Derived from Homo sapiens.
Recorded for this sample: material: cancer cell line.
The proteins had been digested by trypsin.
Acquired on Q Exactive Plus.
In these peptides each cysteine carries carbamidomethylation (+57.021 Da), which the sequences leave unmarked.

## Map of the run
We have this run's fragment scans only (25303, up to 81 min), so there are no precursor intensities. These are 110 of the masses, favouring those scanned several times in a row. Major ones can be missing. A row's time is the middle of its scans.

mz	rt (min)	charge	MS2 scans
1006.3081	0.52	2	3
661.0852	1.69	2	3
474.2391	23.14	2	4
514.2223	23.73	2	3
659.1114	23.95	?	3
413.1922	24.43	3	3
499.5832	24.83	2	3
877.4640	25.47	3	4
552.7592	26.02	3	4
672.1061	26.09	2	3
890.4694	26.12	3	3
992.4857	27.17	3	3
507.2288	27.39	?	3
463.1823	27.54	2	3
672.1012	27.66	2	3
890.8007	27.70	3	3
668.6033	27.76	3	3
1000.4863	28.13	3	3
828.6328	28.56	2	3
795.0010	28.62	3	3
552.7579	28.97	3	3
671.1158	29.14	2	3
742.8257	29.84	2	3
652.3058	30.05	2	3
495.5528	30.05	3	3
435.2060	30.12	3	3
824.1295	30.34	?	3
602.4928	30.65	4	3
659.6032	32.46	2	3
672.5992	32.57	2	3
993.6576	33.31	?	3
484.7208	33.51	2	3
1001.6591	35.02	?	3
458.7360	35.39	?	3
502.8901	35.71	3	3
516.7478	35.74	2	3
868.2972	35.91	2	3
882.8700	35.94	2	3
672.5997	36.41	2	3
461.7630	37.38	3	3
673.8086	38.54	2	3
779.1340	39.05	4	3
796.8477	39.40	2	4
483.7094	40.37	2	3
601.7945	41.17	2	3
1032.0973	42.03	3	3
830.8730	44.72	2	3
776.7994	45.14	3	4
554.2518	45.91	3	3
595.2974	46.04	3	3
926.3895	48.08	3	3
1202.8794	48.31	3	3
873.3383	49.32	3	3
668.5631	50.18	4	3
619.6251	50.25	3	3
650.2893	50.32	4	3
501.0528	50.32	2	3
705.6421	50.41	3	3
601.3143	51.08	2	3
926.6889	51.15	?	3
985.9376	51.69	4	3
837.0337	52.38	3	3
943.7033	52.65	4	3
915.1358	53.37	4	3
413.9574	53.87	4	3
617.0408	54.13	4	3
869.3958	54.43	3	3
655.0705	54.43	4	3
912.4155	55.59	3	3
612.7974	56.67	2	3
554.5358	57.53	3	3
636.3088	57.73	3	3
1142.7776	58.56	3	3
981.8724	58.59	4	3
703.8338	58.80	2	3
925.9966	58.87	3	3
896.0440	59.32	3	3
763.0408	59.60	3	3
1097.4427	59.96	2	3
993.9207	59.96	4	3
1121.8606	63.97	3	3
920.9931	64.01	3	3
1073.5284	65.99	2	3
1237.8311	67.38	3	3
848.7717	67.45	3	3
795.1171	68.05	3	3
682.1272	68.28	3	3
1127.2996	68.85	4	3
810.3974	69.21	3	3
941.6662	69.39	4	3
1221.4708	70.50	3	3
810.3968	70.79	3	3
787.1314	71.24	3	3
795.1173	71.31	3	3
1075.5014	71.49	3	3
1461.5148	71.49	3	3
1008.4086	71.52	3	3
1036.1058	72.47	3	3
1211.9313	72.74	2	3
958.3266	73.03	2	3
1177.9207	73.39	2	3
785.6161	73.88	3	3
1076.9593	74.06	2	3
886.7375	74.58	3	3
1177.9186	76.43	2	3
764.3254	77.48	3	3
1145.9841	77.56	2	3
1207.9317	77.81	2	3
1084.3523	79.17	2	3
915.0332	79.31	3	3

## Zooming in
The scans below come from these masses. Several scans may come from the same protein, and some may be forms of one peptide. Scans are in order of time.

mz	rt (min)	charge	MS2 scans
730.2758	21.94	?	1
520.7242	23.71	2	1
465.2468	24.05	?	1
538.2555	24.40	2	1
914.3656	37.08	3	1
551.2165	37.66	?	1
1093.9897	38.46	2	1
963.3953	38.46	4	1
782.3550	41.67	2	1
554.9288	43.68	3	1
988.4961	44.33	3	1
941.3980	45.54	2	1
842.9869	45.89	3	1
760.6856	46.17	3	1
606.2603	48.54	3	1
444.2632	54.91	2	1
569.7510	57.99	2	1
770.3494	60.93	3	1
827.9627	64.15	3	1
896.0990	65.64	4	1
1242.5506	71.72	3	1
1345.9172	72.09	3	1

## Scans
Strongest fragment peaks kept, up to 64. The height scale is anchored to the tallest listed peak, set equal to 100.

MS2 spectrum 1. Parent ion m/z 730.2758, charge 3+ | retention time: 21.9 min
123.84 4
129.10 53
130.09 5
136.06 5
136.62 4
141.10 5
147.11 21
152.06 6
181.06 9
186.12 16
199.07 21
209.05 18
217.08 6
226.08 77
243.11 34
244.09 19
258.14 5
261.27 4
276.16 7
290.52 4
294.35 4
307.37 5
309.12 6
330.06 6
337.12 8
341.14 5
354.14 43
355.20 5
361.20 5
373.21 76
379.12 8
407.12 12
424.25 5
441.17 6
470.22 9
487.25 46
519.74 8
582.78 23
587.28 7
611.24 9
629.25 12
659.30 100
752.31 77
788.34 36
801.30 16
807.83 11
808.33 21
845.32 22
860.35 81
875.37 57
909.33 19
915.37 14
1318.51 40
Interpreted peaks: 129.10 (y1-H2O), 130.09 (y1-NH3), 147.11 (y1), 186.12 (int(GK)), 199.07 (int(SE-H2O)), 217.08 (int(SE)), 226.08 (b2-H2O), 243.11 (int(NQ)), 244.09 (b2), 258.14 (y2-H2O), 276.16 (y2), 341.14 (int(NPE)), 354.14 (b3-H2O), 355.20 (y3-H2O), 373.21 (y3), 441.17 (b4-H2O), 470.22 (y4-NH3), 487.25 (y4), 659.30 (y6), 752.31 (y15-H3PO4 2+), 788.34 (y7), 801.30 (y15 2+), 860.35 (y17-H3PO4 2+), 875.37 (y8), 909.33 (y17 2+), 1318.51 (y13-H3PO4)
Suggested sequence: ENQSEGKGSDS[Phospho]DSEGDNPEK [uncertain] or ENQSEGKGS[Phospho]DSDSEGDNPEK [uncertain]
The fragments leave the site open.

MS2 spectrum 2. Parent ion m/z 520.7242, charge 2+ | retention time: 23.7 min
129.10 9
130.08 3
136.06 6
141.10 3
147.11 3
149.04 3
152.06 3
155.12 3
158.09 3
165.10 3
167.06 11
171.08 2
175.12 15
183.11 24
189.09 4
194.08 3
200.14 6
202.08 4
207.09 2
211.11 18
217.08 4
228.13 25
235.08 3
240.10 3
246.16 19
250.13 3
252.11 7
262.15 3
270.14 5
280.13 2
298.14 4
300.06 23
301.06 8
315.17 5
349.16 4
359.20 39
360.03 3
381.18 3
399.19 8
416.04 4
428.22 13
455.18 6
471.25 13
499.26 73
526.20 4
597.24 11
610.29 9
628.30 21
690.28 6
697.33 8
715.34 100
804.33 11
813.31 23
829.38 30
Interpreted peaks: 158.09 (y1-NH3), 175.12 (y1), 189.09 (int(SE-CO)), 200.14 (a2), 202.08 (int(NS)), 211.11 (b2-NH3), 217.08 (int(SE)), 228.13 (b2), 250.13 (y5-H3PO4 2+), 262.15 (y2), 298.14 (b3-NH3), 315.17 (b3), 359.20 (y3), 428.22 (y4-H3PO4), 455.18 (y8-H2O 2+), 499.26 (y5-H3PO4), 526.20 (y4), 597.24 (y5), 628.30 (y6-H3PO4), 715.34 (y7-H3PO4), 813.31 (y7), 829.38 (y8-H3PO4)
Suggested sequence: LNSEAS[Phospho]PSR [secure]

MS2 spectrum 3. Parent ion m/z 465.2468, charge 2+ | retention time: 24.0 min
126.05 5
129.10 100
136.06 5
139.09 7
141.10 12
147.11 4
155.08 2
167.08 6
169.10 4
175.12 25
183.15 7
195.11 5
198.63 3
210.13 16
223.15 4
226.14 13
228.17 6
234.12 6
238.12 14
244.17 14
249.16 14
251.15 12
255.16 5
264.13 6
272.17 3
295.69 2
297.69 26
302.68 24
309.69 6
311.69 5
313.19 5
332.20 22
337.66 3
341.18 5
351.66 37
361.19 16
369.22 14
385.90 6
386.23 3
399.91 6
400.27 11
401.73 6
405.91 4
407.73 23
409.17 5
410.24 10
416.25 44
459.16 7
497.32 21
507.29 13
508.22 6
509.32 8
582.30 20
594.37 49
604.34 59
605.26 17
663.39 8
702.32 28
Interpreted peaks: 129.10 (y1-H2O), 147.11 (y1), 228.17 (b2), 244.17 (y2), 302.68 (y6-H3PO4 2+), 313.19 (y3-H3PO4), 351.66 (y6 2+), 410.24 (y4-H3PO4), 459.16 (int(PPPS[Phospho])), 507.29 (y5-H3PO4), 508.22 (y4), 604.34 (y6-H3PO4), 605.26 (y5), 702.32 (y6)
Suggested sequence: KVPPPS[Phospho]PK [secure]

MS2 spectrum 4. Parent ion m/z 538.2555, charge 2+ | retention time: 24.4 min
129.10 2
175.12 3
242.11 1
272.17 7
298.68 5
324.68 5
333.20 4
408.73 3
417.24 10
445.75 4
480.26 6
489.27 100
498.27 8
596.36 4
Interpreted peaks: 175.12 (y1), 242.11 (b3), 272.17 (y2), 298.68 (y5 2+), 333.20 (y6-H3PO4 2+), 417.24 (y8-H3PO4 2+), 445.75 (y9-H3PO4 2+), 489.27 (precursor-H3PO4 2+), 596.36 (y5)
Suggested sequence: SGPAS[Phospho]PARPR [secure]

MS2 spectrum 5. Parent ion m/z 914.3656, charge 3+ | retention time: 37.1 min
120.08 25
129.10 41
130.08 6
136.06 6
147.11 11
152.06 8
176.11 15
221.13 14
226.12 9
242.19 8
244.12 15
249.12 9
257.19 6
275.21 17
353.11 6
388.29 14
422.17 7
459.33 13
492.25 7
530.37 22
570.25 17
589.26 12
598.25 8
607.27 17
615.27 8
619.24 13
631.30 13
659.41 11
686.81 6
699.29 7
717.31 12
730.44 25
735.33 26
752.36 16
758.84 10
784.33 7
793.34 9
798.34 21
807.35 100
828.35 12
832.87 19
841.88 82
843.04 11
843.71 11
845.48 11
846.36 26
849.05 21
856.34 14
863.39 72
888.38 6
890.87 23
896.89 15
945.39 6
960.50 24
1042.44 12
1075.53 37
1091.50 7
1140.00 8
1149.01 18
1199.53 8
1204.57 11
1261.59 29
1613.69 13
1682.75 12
Interpreted peaks: 120.08 (Imm-F), 129.10 (y1-H2O), 130.08 (y1-NH3), 147.11 (y1), 221.13 (a2), 226.12 (int(QP)), 242.19 (int(LK)), 249.12 (b2), 275.21 (y2), 388.29 (y3), 459.33 (y4), 492.25 (b4), 530.37 (y5), 589.26 (b5-H2O), 607.27 (b5), 631.30 (y12 2+), 659.41 (y6), 686.81 (y13-H2O 2+), 717.31 (b6-H2O), 730.44 (y7), 735.33 (b6), 758.84 (y15-H3PO4 2+), 845.48 (y8), 846.36 (b7-NH3), 863.39 (b7), 890.87 (y17-H3PO4 2+), 960.50 (y9), 1075.53 (y10), 1204.57 (y11), 1261.59 (y12)
Suggested sequence: FTDKDQQPS[Phospho]GS[Phospho]EGEDDDAEAALKK [secure]

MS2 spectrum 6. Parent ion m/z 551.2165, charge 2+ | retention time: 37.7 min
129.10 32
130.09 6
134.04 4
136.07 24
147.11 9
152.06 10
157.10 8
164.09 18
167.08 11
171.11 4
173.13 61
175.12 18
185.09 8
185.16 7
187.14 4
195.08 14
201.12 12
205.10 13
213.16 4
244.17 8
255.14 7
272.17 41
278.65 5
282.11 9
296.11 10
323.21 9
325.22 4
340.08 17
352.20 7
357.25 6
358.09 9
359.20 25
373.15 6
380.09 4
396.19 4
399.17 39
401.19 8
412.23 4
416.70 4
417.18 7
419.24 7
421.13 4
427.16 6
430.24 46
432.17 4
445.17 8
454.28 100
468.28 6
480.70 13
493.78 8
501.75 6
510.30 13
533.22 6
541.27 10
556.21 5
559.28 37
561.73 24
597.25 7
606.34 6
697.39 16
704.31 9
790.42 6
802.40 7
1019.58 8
Interpreted peaks: 136.07 (Imm-Y), 175.12 (y1), 185.09 (a2), 255.14 (y2-NH3), 272.17 (y2), 282.11 (b3-H3PO4), 359.20 (y3), 380.09 (b3), 396.19 (y7-H3PO4 2+), 412.23 (y4-H2O), 430.24 (y4), 445.17 (b4-H3PO4), 541.27 (y5-H2O), 559.28 (y5)
Suggested sequence: [Gln->pyro-Glu]-QTS[Phospho]YEASPR [favoured] or [Gln->pyro-Glu]-QT[Phospho]SYEASPR [outside chance]
The fragments leave the site open.

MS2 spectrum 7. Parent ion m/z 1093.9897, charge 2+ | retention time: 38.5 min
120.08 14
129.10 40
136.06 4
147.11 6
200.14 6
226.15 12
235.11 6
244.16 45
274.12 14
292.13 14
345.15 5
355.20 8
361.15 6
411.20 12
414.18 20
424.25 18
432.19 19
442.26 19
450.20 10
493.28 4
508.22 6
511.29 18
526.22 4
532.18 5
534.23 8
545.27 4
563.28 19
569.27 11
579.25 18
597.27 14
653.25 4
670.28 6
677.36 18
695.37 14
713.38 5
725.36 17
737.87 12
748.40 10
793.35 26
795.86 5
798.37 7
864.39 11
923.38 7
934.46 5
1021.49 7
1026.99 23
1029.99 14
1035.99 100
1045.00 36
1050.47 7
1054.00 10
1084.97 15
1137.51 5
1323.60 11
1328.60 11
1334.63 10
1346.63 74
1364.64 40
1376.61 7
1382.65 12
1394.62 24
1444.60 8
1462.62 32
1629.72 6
Interpreted peaks: 120.08 (Imm-F), 129.10 (y1-H2O), 147.11 (y1), 200.14 (int(AK)), 226.15 (y2-H2O), 235.11 (b2), 244.16 (y2), 274.12 (b3-H2O), 292.13 (b3), 424.25 (y4-H2O), 442.26 (y4), 508.22 (b5-H2O), 511.29 (y5-H3PO4), 526.22 (b5), 569.27 (b11 2+), 579.25 (b6-H2O), 597.27 (b6), 695.37 (y7-H3PO4), 725.36 (b7), 793.35 (y7), 795.86 (y15 2+), 864.39 (y8), 1045.00 (precursor-H3PO4 2+), 1084.97 (precursor-H2O 2+), 1323.60 (b13), 1364.64 (y14-H3PO4), 1376.61 (b14-H2O), 1394.62 (b14), 1444.60 (y14-H2O), 1462.62 (y14)
Suggested sequence: FSGFSAKPNNSGEAPSS[Phospho]PTPK [probable] or FSGFSAKPNNSGEAPS[Phospho]SPTPK [outside chance]
The fragments leave the site open.

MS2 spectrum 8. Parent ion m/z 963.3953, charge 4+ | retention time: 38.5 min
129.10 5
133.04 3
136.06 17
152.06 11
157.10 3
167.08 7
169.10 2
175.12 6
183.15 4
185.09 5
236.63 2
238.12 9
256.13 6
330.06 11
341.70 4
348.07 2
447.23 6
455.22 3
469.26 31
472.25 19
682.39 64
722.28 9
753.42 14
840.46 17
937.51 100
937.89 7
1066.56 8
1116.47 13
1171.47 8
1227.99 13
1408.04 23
Interpreted peaks: 133.04 (Imm-C(cam)), 157.10 (int(PS-CO)), 167.08 (int(PS-H2O)), 169.10 (int(PA)), 175.12 (y1), 185.09 (int(PS)), 236.63 (y4 2+), 238.12 (int(APS-H2O)), 256.13 (int(APS)), 341.70 (y6 2+), 455.22 (y4-NH3), 469.26 (y9 2+), 472.25 (y4), 682.39 (y6), 722.28 (b7), 753.42 (y7), 840.46 (y8), 937.51 (y9), 937.89 (b17 2+), 1066.56 (y10), 1116.47 (b11), 1171.47 (b22-H3PO4 2+)
Suggested sequence: GDNPNSHPEPAPSCEREPS[Phospho]GDENCAEPSAPLPAER [favoured] or GDNPNSHPEPAPS[Phospho]CEREPSGDENCAEPSAPLPAER [outside chance]
The fragments leave the site open.

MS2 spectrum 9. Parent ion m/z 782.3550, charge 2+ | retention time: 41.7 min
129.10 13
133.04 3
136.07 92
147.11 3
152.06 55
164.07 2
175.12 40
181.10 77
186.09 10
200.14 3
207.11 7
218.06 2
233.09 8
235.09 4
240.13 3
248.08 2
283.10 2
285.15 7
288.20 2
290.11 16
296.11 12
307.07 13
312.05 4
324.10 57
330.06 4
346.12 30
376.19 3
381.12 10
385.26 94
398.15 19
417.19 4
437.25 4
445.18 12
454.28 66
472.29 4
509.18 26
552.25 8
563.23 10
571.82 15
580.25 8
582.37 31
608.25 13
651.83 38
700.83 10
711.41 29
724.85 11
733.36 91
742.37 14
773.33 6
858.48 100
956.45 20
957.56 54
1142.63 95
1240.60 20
Interpreted peaks: 133.04 (Imm-C(cam)), 175.12 (y1), 186.09 (int(GQ)), 218.06 (int(CG)), 285.15 (int(GQV)), 288.20 (y2), 296.11 (a2), 324.10 (b2), 346.12 (int(CGQ)), 376.19 (int(VFE)), 381.12 (b3), 385.26 (y3), 445.18 (int(CGQV)), 454.28 (y4-H3PO4), 509.18 (b4), 552.25 (y4), 571.82 (y10-H3PO4 2+), 580.25 (a5), 582.37 (y5-H3PO4), 608.25 (b5), 651.83 (y11-H3PO4 2+), 700.83 (y11 2+), 711.41 (y6-H3PO4), 733.36 (precursor-H3PO4 2+), 858.48 (y7-H3PO4), 956.45 (y7), 957.56 (y8-H3PO4), 1142.63 (y10-H3PO4), 1240.60 (y10)
Suggested sequence: YCGQVFEKS[Phospho]PLR [secure]

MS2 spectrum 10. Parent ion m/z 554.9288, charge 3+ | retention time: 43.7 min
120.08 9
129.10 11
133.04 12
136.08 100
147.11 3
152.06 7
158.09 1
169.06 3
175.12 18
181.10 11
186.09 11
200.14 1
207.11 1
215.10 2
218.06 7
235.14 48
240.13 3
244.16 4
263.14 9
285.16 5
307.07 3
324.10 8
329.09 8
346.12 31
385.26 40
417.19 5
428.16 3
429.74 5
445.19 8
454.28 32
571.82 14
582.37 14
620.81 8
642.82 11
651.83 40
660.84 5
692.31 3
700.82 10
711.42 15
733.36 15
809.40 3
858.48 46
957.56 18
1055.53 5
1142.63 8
Against scan 9, this peptide measures about 99.07 Da heavier. Shared peaks include that scan's y1, y3 and y11 2+. Shifted by that mass: that scan's y7 to 1055.53 (y8 here).
Interpreted peaks: 120.08 (Imm-F), 133.04 (Imm-C(cam)), 136.08 (Imm-Y), 158.09 (y1-NH3), 175.12 (y1), 186.09 (int(GQ)), 218.06 (int(CG)), 235.14 (a2), 263.14 (b2), 285.16 (int(GQV)), 324.10 (int(YC)), 346.12 (int(CGQ)), 385.26 (y3), 429.74 (y7-H3PO4 2+), 445.19 (int(CGQV)), 454.28 (y4-H3PO4), 571.82 (y10-H3PO4 2+), 582.37 (y5-H3PO4), 620.81 (y10 2+), 651.83 (y11-H3PO4 2+), 692.31 (y11-NH3 2+), 700.82 (y11 2+), 711.42 (y6-H3PO4), 733.36 (y12-H3PO4 2+), 809.40 (y6), 858.48 (y7-H3PO4), 1055.53 (y8), 1142.63 (y10-H3PO4)
Suggested sequence: VYCGQVFEKS[Phospho]PLR [secure]

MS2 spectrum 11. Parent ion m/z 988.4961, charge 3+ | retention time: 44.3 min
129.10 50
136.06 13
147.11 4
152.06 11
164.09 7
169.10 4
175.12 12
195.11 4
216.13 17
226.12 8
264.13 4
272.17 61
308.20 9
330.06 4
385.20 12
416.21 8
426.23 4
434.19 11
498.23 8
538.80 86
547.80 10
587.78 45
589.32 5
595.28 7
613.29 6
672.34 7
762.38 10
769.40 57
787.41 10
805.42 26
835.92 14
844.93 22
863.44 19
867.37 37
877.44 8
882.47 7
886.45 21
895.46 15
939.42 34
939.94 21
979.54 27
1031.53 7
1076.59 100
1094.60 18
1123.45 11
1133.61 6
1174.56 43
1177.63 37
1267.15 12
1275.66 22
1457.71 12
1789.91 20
Interpreted peaks: 169.10 (b2-H2O), 175.12 (y1), 195.11 (int(PP)), 216.13 (int(SK)), 272.17 (y2), 308.20 (int(PPL)), 385.20 (y7-H3PO4 2+), 426.23 (b8-NH3 2+), 434.19 (y7 2+), 538.80 (b10 2+), 587.78 (y10 2+), 589.32 (b11 2+), 613.29 (int(PASQQT)), 672.34 (y6-H3PO4), 769.40 (y7-H3PO4), 835.92 (b16-H2O 2+), 844.93 (b16 2+), 867.37 (y7), 882.47 (y8-H3PO4), 886.45 (b17-H2O 2+), 895.46 (b17 2+), 979.54 (y9-H3PO4), 1076.59 (b10), 1174.56 (y10), 1177.63 (b11), 1789.91 (b17)
Suggested sequence: VSKPSQLQAHTPASQQTPPLPPYAS[Phospho]PR [probable]

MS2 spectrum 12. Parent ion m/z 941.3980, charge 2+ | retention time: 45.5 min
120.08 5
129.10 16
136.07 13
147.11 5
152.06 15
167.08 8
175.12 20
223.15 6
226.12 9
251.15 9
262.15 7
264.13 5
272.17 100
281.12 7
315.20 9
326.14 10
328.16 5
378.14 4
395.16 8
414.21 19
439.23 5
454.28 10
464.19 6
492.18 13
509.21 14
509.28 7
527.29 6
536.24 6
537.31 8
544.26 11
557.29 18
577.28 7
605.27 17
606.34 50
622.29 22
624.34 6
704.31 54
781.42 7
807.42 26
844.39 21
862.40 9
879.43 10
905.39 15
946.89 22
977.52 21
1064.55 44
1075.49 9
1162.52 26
Interpreted peaks: 175.12 (y1), 272.17 (y2), 281.12 (b3-H3PO4), 326.14 (int(PNN)), 395.16 (b4-H3PO4), 439.23 (int(PNNI)), 509.21 (b5-H3PO4), 509.28 (y5-H3PO4), 606.34 (y6-H3PO4), 622.29 (b6-H3PO4), 704.31 (y6), 807.42 (y8-H3PO4), 879.43 (b9-H3PO4), 905.39 (y8), 977.52 (y10-H3PO4), 1064.55 (y11-H3PO4), 1075.49 (y10), 1162.52 (y11)
Suggested sequence: NS[Phospho]PNNISGISNPPGT[Phospho]PR [secure]

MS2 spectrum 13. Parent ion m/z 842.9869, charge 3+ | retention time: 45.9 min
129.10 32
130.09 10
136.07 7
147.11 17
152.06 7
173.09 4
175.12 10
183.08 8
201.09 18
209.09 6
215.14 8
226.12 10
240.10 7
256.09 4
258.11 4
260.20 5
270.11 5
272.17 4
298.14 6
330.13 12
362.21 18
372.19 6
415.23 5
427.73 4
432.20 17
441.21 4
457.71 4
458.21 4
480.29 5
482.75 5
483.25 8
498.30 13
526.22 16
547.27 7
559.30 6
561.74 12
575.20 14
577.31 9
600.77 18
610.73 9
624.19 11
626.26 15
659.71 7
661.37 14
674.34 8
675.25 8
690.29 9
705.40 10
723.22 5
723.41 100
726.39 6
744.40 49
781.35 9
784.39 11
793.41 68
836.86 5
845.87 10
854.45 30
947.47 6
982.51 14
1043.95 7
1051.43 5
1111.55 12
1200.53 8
Interpreted peaks: 129.10 (y1-H2O), 130.09 (y1-NH3), 147.11 (y1), 226.12 (b2-NH3), 260.20 (y2), 362.21 (y6 2+), 372.19 (b3), 427.73 (y7 2+), 441.21 (b4-H3PO4), 480.29 (y4-H2O), 482.75 (y8-H2O 2+), 483.25 (y8-NH3 2+), 498.30 (y4), 547.27 (y9-H2O 2+), 624.19 (b10-H3PO4 2+), 659.71 (b11-H3PO4 2+), 705.40 (y6-H2O), 723.41 (y6), 854.45 (y7), 982.51 (y8), 1111.55 (y9)
Suggested sequence: KNES[Phospho]S[Phospho]DEIS[Phospho]DAEQMPQHTLK [probable]

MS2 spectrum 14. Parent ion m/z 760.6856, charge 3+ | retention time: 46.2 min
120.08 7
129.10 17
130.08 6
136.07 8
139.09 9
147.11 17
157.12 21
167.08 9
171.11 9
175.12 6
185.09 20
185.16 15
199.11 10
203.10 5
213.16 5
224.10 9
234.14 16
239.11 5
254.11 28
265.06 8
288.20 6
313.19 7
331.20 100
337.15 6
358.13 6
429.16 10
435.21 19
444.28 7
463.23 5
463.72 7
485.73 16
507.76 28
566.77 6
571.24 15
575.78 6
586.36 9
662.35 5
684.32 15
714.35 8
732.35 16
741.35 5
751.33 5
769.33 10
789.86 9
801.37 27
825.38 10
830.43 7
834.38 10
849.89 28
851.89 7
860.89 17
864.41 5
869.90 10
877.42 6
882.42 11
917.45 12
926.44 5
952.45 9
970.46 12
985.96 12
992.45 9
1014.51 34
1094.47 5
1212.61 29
Interpreted peaks: 129.10 (y1-H2O), 130.08 (y1-NH3), 147.11 (y1), 167.08 (b2-H3PO4), 171.11 (int(TP-CO)), 185.09 (int(PS)), 199.11 (int(TP)), 203.10 (int(TT)), 234.14 (y2), 239.11 (int(HT)), 254.11 (b3-H3PO4), 265.06 (b2), 313.19 (y3-H2O), 331.20 (y3), 429.16 (int(PSED)), 435.21 (b8-H3PO4 2+), 444.28 (y4), 485.73 (b9-H3PO4 2+), 507.76 (y10 2+), 571.24 (int(PSEDAA)), 586.36 (y6), 732.35 (b7-H3PO4), 741.35 (b14-H3PO4 2+), 830.43 (y8), 834.38 (b16-H3PO4 2+), 869.90 (b17-H3PO4 2+), 917.45 (y9), 926.44 (b18-H3PO4 2+), 970.46 (b9-H3PO4), 1014.51 (y10), 1212.61 (y12)
Suggested sequence: S[Phospho]PSTTYLHTPTPSEDAAIPSK [favoured] or SPS[Phospho]TTYLHTPTPSEDAAIPSK [outside chance] or SPSTT[Phospho]YLHTPTPSEDAAIPSK [outside chance] or SPST[Phospho]TYLHTPTPSEDAAIPSK [outside chance]
The fragments leave the site open.

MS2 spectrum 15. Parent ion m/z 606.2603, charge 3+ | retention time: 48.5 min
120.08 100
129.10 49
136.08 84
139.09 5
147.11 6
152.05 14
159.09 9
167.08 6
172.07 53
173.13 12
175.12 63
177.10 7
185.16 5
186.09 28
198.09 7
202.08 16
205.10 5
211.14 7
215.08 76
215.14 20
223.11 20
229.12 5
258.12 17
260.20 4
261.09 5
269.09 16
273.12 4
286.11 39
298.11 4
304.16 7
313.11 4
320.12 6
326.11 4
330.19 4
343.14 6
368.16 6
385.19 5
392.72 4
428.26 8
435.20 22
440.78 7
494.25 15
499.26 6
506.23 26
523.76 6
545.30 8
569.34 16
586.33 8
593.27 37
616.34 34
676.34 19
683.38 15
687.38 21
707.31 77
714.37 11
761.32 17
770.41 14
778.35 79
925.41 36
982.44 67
Interpreted peaks: 120.08 (Imm-F), 136.08 (Imm-Y), 175.12 (y1), 177.10 (int(GF-CO)), 186.09 (int(NA)), 202.08 (int(SN)), 205.10 (int(GF)), 215.08 (b2), 258.12 (a3), 261.09 (int(ME)), 269.09 (b3-NH3), 273.12 (int(GQS)), 286.11 (b3), 304.16 (y2), 326.11 (b4-NH3), 343.14 (b4), 368.16 (int(YGF)), 435.20 (y3), 506.23 (y4), 593.27 (y5), 707.31 (y6), 761.32 (y7-NH3), 778.35 (y7), 925.41 (y8), 982.44 (y9)
Suggested sequence: [Carbamyl]-GNAGQSNYGFANSAMER [probable]

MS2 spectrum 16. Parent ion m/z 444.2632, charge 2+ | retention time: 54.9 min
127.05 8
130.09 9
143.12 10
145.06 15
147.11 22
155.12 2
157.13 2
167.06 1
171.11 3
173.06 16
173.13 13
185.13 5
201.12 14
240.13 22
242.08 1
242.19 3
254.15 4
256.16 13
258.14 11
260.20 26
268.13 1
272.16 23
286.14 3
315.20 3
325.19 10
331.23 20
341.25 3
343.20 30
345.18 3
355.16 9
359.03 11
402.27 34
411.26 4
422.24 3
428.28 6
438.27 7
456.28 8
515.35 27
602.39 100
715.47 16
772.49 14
Interpreted peaks: 130.09 (y1-NH3), 143.12 (a2), 147.11 (y1), 171.11 (b2), 242.19 (y2-H2O), 254.15 (b3-H2O), 260.20 (y2), 272.16 (b3), 286.14 (int(LDG)), 315.20 (a4), 325.19 (b4-H2O), 343.20 (b4), 428.28 (a5), 438.27 (b5-H2O), 456.28 (b5)
Suggested sequence: GITALDGLK [favoured]

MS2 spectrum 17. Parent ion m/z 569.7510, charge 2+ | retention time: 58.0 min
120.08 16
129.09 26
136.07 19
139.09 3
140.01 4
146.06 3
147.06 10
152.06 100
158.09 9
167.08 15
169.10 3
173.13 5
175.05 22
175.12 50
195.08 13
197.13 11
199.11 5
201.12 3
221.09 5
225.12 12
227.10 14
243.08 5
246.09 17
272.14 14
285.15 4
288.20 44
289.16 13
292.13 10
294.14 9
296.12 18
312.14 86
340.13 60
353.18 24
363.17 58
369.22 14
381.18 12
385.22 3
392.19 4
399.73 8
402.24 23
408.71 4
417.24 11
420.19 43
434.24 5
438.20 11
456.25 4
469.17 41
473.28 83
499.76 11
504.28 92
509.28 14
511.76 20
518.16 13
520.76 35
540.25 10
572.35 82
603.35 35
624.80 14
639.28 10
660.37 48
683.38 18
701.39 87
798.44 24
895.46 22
Interpreted peaks: 146.06 (a1), 158.09 (y1-NH3), 175.12 (y1), 243.08 (b2-H3PO4), 289.16 (y2), 340.13 (b3-H3PO4), 385.22 (y3-NH3), 399.73 (y7 2+), 402.24 (y3), 434.24 (y8-H3PO4 2+), 456.25 (y4-NH3), 469.17 (b4-H3PO4), 473.28 (y4), 520.76 (precursor-H3PO4 2+), 572.35 (y5), 639.28 (b6-H3PO4), 683.38 (y6-H2O), 701.39 (y6), 798.44 (y7)
Suggested sequence: [Acetyl]-MS[Phospho]PEVALNR [secure]

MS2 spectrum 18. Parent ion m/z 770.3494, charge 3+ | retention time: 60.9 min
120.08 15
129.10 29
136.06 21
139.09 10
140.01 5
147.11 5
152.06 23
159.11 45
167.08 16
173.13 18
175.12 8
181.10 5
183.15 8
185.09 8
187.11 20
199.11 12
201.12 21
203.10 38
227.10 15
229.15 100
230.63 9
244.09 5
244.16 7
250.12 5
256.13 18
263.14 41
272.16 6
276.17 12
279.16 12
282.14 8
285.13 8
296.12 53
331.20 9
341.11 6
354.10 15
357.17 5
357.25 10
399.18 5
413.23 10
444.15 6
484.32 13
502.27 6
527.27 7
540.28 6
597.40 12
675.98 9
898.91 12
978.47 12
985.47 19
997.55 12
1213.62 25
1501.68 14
Interpreted peaks: 120.08 (Imm-F), 159.11 (a2), 187.11 (b2), 229.15 (y2), 256.13 (b3-H3PO4), 354.10 (b3), 357.17 (int(ELN)), 357.25 (y3), 399.18 (int(NHF)), 413.23 (int(HFK)), 527.27 (int(NHFK)), 978.47 (y17 2+), 997.55 (y8), 1213.62 (y10)
Suggested sequence: SVS[Phospho]PESNDSISEELNHFKPI [probable]

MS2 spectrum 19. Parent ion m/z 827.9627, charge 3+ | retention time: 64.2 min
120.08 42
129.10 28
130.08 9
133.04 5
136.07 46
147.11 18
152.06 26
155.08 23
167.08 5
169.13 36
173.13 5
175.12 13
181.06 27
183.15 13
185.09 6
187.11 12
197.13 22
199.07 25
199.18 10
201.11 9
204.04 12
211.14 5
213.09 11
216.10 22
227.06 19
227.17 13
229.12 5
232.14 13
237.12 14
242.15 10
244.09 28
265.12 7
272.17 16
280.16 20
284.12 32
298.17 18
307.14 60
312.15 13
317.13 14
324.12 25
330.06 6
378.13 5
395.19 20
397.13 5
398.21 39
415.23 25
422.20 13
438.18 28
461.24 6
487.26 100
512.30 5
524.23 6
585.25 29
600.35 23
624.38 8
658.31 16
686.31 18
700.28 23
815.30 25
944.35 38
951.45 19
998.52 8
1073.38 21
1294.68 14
Interpreted peaks: 120.08 (Imm-F), 129.10 (y1-H2O), 130.08 (y1-NH3), 133.04 (Imm-C(cam)), 147.11 (y1), 216.10 (a2), 227.06 (b2-NH3), 244.09 (b2), 280.16 (int(PVT-H2O)), 298.17 (int(PVT)), 307.14 (y2), 312.15 (int(DPV)), 324.12 (b3-NH3), 378.13 (int(DDF)), 422.20 (b4-H2O), 438.18 (y3), 461.24 (int(PVTY)), 524.23 (b5-NH3), 585.25 (y4), 686.31 (b6-H2O), 700.28 (y5), 815.30 (y6), 944.35 (y7), 1073.38 (y8)
Suggested sequence: QDPVTYIS[Phospho]ET[Phospho]DEEDDFMCK [favoured] or QDPVT[Phospho]YIS[Phospho]ETDEEDDFMCK [outside chance] or QDPVTY[Phospho]IS[Phospho]ETDEEDDFMCK [outside chance] or QDPVT[Phospho]YISET[Phospho]DEEDDFMCK [outside chance]
The fragments leave the site open.

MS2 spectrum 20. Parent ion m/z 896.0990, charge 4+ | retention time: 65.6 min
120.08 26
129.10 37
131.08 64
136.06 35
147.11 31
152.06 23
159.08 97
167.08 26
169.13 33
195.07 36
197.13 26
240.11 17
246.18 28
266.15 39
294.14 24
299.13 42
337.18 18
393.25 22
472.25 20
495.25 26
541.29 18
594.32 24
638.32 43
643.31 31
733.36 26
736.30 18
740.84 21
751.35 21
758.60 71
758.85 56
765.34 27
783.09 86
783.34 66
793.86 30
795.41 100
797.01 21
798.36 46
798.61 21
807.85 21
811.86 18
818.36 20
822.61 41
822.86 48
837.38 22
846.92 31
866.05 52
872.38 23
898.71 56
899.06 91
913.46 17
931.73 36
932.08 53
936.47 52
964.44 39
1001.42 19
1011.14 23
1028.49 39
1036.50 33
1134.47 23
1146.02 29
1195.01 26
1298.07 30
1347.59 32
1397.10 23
Interpreted peaks: 120.08 (Imm-F), 129.10 (y1-H2O), 131.08 (a2), 147.11 (y1), 159.08 (b2), 197.13 (y3 2+), 246.18 (y2), 299.13 (b4-H3PO4), 393.25 (y3), 495.25 (b6-H3PO4), 594.32 (b7-H3PO4), 643.31 (y10 2+), 751.35 (y12 2+), 913.46 (y7), 1028.49 (y8)
Suggested sequence: SAAS[Phospho]PVVSS[Phospho]MPERAS[Phospho]ES[Phospho]SSEEKDDYEIFVK [outside chance] or SAAS[Phospho]PVVS[Phospho]S[Phospho]MPERAS[Phospho]ESSSEEKDDYEIFVK [outside chance] or SAAS[Phospho]PVVSS[Phospho]MPERAS[Phospho]ESS[Phospho]SEEKDDYEIFVK [outside chance] or SAAS[Phospho]PVVS[Phospho]S[Phospho]MPERASES[Phospho]SSEEKDDYEIFVK [outside chance]
The fragments leave the site open.

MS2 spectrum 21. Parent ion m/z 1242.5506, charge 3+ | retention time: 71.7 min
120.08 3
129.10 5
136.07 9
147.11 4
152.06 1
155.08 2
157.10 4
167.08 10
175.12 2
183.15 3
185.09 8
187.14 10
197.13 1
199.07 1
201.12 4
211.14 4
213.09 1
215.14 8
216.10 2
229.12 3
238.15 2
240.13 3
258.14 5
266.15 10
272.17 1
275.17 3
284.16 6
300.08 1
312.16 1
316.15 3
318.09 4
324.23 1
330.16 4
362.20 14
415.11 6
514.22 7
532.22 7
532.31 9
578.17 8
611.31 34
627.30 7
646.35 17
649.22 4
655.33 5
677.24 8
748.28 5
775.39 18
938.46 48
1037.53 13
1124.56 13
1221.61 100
Interpreted peaks: 129.10 (y1-H2O), 136.07 (Imm-Y), 147.11 (y1), 157.10 (int(PS-CO)), 167.08 (int(PS-H2O)), 183.15 (int(PL-CO)), 185.09 (int(PS)), 187.14 (a2), 197.13 (b2-H2O), 201.12 (int(IS)), 211.14 (int(PL)), 215.14 (b2), 216.10 (int(SQ)), 229.12 (int(LD)), 258.14 (y2-NH3), 266.15 (int(VPS-H2O)), 275.17 (y2), 284.16 (int(VPS)), 300.08 (int(DSD-H2O)), 312.16 (b3-H2O), 316.15 (int(LDS)), 318.09 (int(DSD)), 324.23 (int(PLL)), 330.16 (b3), 362.20 (y3), 514.22 (b5-H2O), 532.22 (b5), 532.31 (y5), 611.31 (y11 2+), 627.30 (b6-H2O), 646.35 (y6), 655.33 (int(PLLESD)), 775.39 (y7), 938.46 (y8), 1037.53 (y9), 1124.56 (y10), 1221.61 (y11)
Suggested sequence: TLDSDISCPLLESDLAYS[Phospho]DDDVPSVYENGLSQK [outside chance] or TLDSDIS[Phospho]CPLLESDLAYSDDDVPSVYENGLSQK [outside chance] or TLDSDISCPLLES[Phospho]DLAYSDDDVPSVYENGLSQK [outside chance] or TLDSDISCPLLESDLAY[Phospho]SDDDVPSVYENGLSQK [outside chance]
The fragments leave the site open.

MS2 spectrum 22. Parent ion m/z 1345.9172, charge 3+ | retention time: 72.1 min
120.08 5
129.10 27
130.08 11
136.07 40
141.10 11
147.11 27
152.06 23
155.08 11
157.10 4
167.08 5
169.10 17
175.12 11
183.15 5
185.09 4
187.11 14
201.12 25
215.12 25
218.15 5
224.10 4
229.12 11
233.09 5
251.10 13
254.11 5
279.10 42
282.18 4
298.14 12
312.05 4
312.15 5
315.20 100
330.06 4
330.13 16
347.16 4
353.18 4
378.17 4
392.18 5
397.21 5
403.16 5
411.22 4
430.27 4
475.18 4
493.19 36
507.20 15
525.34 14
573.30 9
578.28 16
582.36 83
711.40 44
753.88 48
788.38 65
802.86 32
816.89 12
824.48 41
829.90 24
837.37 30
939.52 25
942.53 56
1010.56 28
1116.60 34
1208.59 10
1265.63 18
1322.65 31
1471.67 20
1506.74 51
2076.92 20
Interpreted peaks: 129.10 (y1-H2O), 130.08 (y1-NH3), 141.10 (int(PA-CO)), 147.11 (y1), 155.08 (int(GP)), 157.10 (int(PS-CO)), 167.08 (int(PS-H2O)), 169.10 (int(PA)), 185.09 (int(PS)), 201.12 (y2-NH3), 218.15 (y2), 229.12 (int(DL)), 251.10 (a2), 279.10 (b2), 282.18 (int(LPA)), 315.20 (y3), 330.13 (int(DVD)), 378.17 (b3), 397.21 (int(IEGP)), 475.18 (b4-H2O), 493.19 (b4), 525.34 (y5), 582.36 (y6), 711.40 (y7), 753.88 (y16-H3PO4 2+), 788.38 (b7-H2O), 802.86 (y16 2+), 824.48 (y8), 837.37 (y17-H3PO4 2+), 939.52 (y9), 1010.56 (y10), 1265.63 (y13-H3PO4), 1322.65 (y14-H3PO4), 1506.74 (y16-H3PO4), 2076.92 (b18)
Suggested sequence: YDVDLSLTTQDTEHDMVISTS[Phospho]PSGGS[Phospho]EADIEGPLPAK [favoured] or YDVDLSLTTQDTEHDMVIS[Phospho]TSPSGGS[Phospho]EADIEGPLPAK [outside chance] or YDVDLS[Phospho]LTTQDTEHDMVISTSPSGGS[Phospho]EADIEGPLPAK [outside chance]
The fragments leave the site open.

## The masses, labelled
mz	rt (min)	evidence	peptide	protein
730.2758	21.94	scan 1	ENQSEGKGSDS[Phospho]DSEGDNPEK (site uncertain)	VPS4A
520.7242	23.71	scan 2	LNSEAS[Phospho]PSR	CHAF1A
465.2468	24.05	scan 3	KVPPPS[Phospho]PK	ATAD5
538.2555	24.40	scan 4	SGPAS[Phospho]PARPR	ATAD2
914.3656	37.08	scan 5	FTDKDQQPS[Phospho]GS[Phospho]EGEDDDAEAALKK	THUMPD1
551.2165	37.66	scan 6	[Gln->pyro-Glu]-QTS[Phospho]YEASPR (site uncertain)	RNF169
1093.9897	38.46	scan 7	FSGFSAKPNNSGEAPSS[Phospho]PTPK (site uncertain)	LIG3
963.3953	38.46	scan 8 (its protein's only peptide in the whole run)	GDNPNSHPEPAPSCEREPS[Phospho]GDENCAEPSAPLPAER (site uncertain)	CHD6 (rests on one peptide)
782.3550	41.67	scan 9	YCGQVFEKS[Phospho]PLR	RPL18A
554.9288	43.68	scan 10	VYCGQVFEKS[Phospho]PLR	RPL18A
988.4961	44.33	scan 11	VSKPSQLQAHTPASQQTPPLPPYAS[Phospho]PR	SIN3A
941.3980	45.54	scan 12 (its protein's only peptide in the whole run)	NS[Phospho]PNNISGISNPPGT[Phospho]PR	SSBP3 (rests on one peptide)
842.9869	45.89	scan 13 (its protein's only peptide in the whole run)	KNES[Phospho]S[Phospho]DEIS[Phospho]DAEQMPQHTLK	CHD9 (rests on one peptide)
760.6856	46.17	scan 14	S[Phospho]PSTTYLHTPTPSEDAAIPSK (site uncertain)	CHAF1A
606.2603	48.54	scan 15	[Carbamyl]-GNAGQSNYGFANSAMER	FASN
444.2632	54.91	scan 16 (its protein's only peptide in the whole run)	GITALDGLK (uncertain)	APRG1, if the peptide is right (rests on one peptide)
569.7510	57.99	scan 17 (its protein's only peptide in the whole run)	[Acetyl]-MS[Phospho]PEVALNR	BABAM2 (rests on one peptide)
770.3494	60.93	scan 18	SVS[Phospho]PESNDSISEELNHFKPI	RNF169
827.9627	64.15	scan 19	QDPVTYIS[Phospho]ET[Phospho]DEEDDFMCK (site uncertain)	RFC1
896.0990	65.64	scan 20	SAAS[Phospho]PVVSS[Phospho]MPERAS[Phospho]ES[Phospho]SSEEKDDYEIFVK (only a guess)	SON, if the peptide is right
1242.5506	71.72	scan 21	TLDSDISCPLLESDLAYS[Phospho]DDDVPSVYENGLSQK (site uncertain)	ATAD2
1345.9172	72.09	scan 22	YDVDLSLTTQDTEHDMVISTS[Phospho]PSGGS[Phospho]EADIEGPLPAK (site uncertain)	SON

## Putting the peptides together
- Scans 2 and 14: 2 peptides of Chromatin assembly factor 1 subunit A (CHAF1A, Q13111). These scans cover residues 136-144 and 775-795 of its 956 residues.
- Scans 4 and 21: 2 peptides of ATPase family AAA domain-containing protein 2 (ATAD2, Q6PL18). These scans cover residues 323-332 and 734-766 of its 1390 residues.
- Scans 6 and 18: 2 peptides of E3 ubiquitin-protein ligase RNF169 (RNF169, Q8NCN4). These scans cover residues 366-385 and 421-429 of its 708 residues.
- Scans 9 and 10: 2 peptides of Large ribosomal subunit protein eL20 (RPL18A, Q02543). These scans cover residues 62-74 of its 176 residues.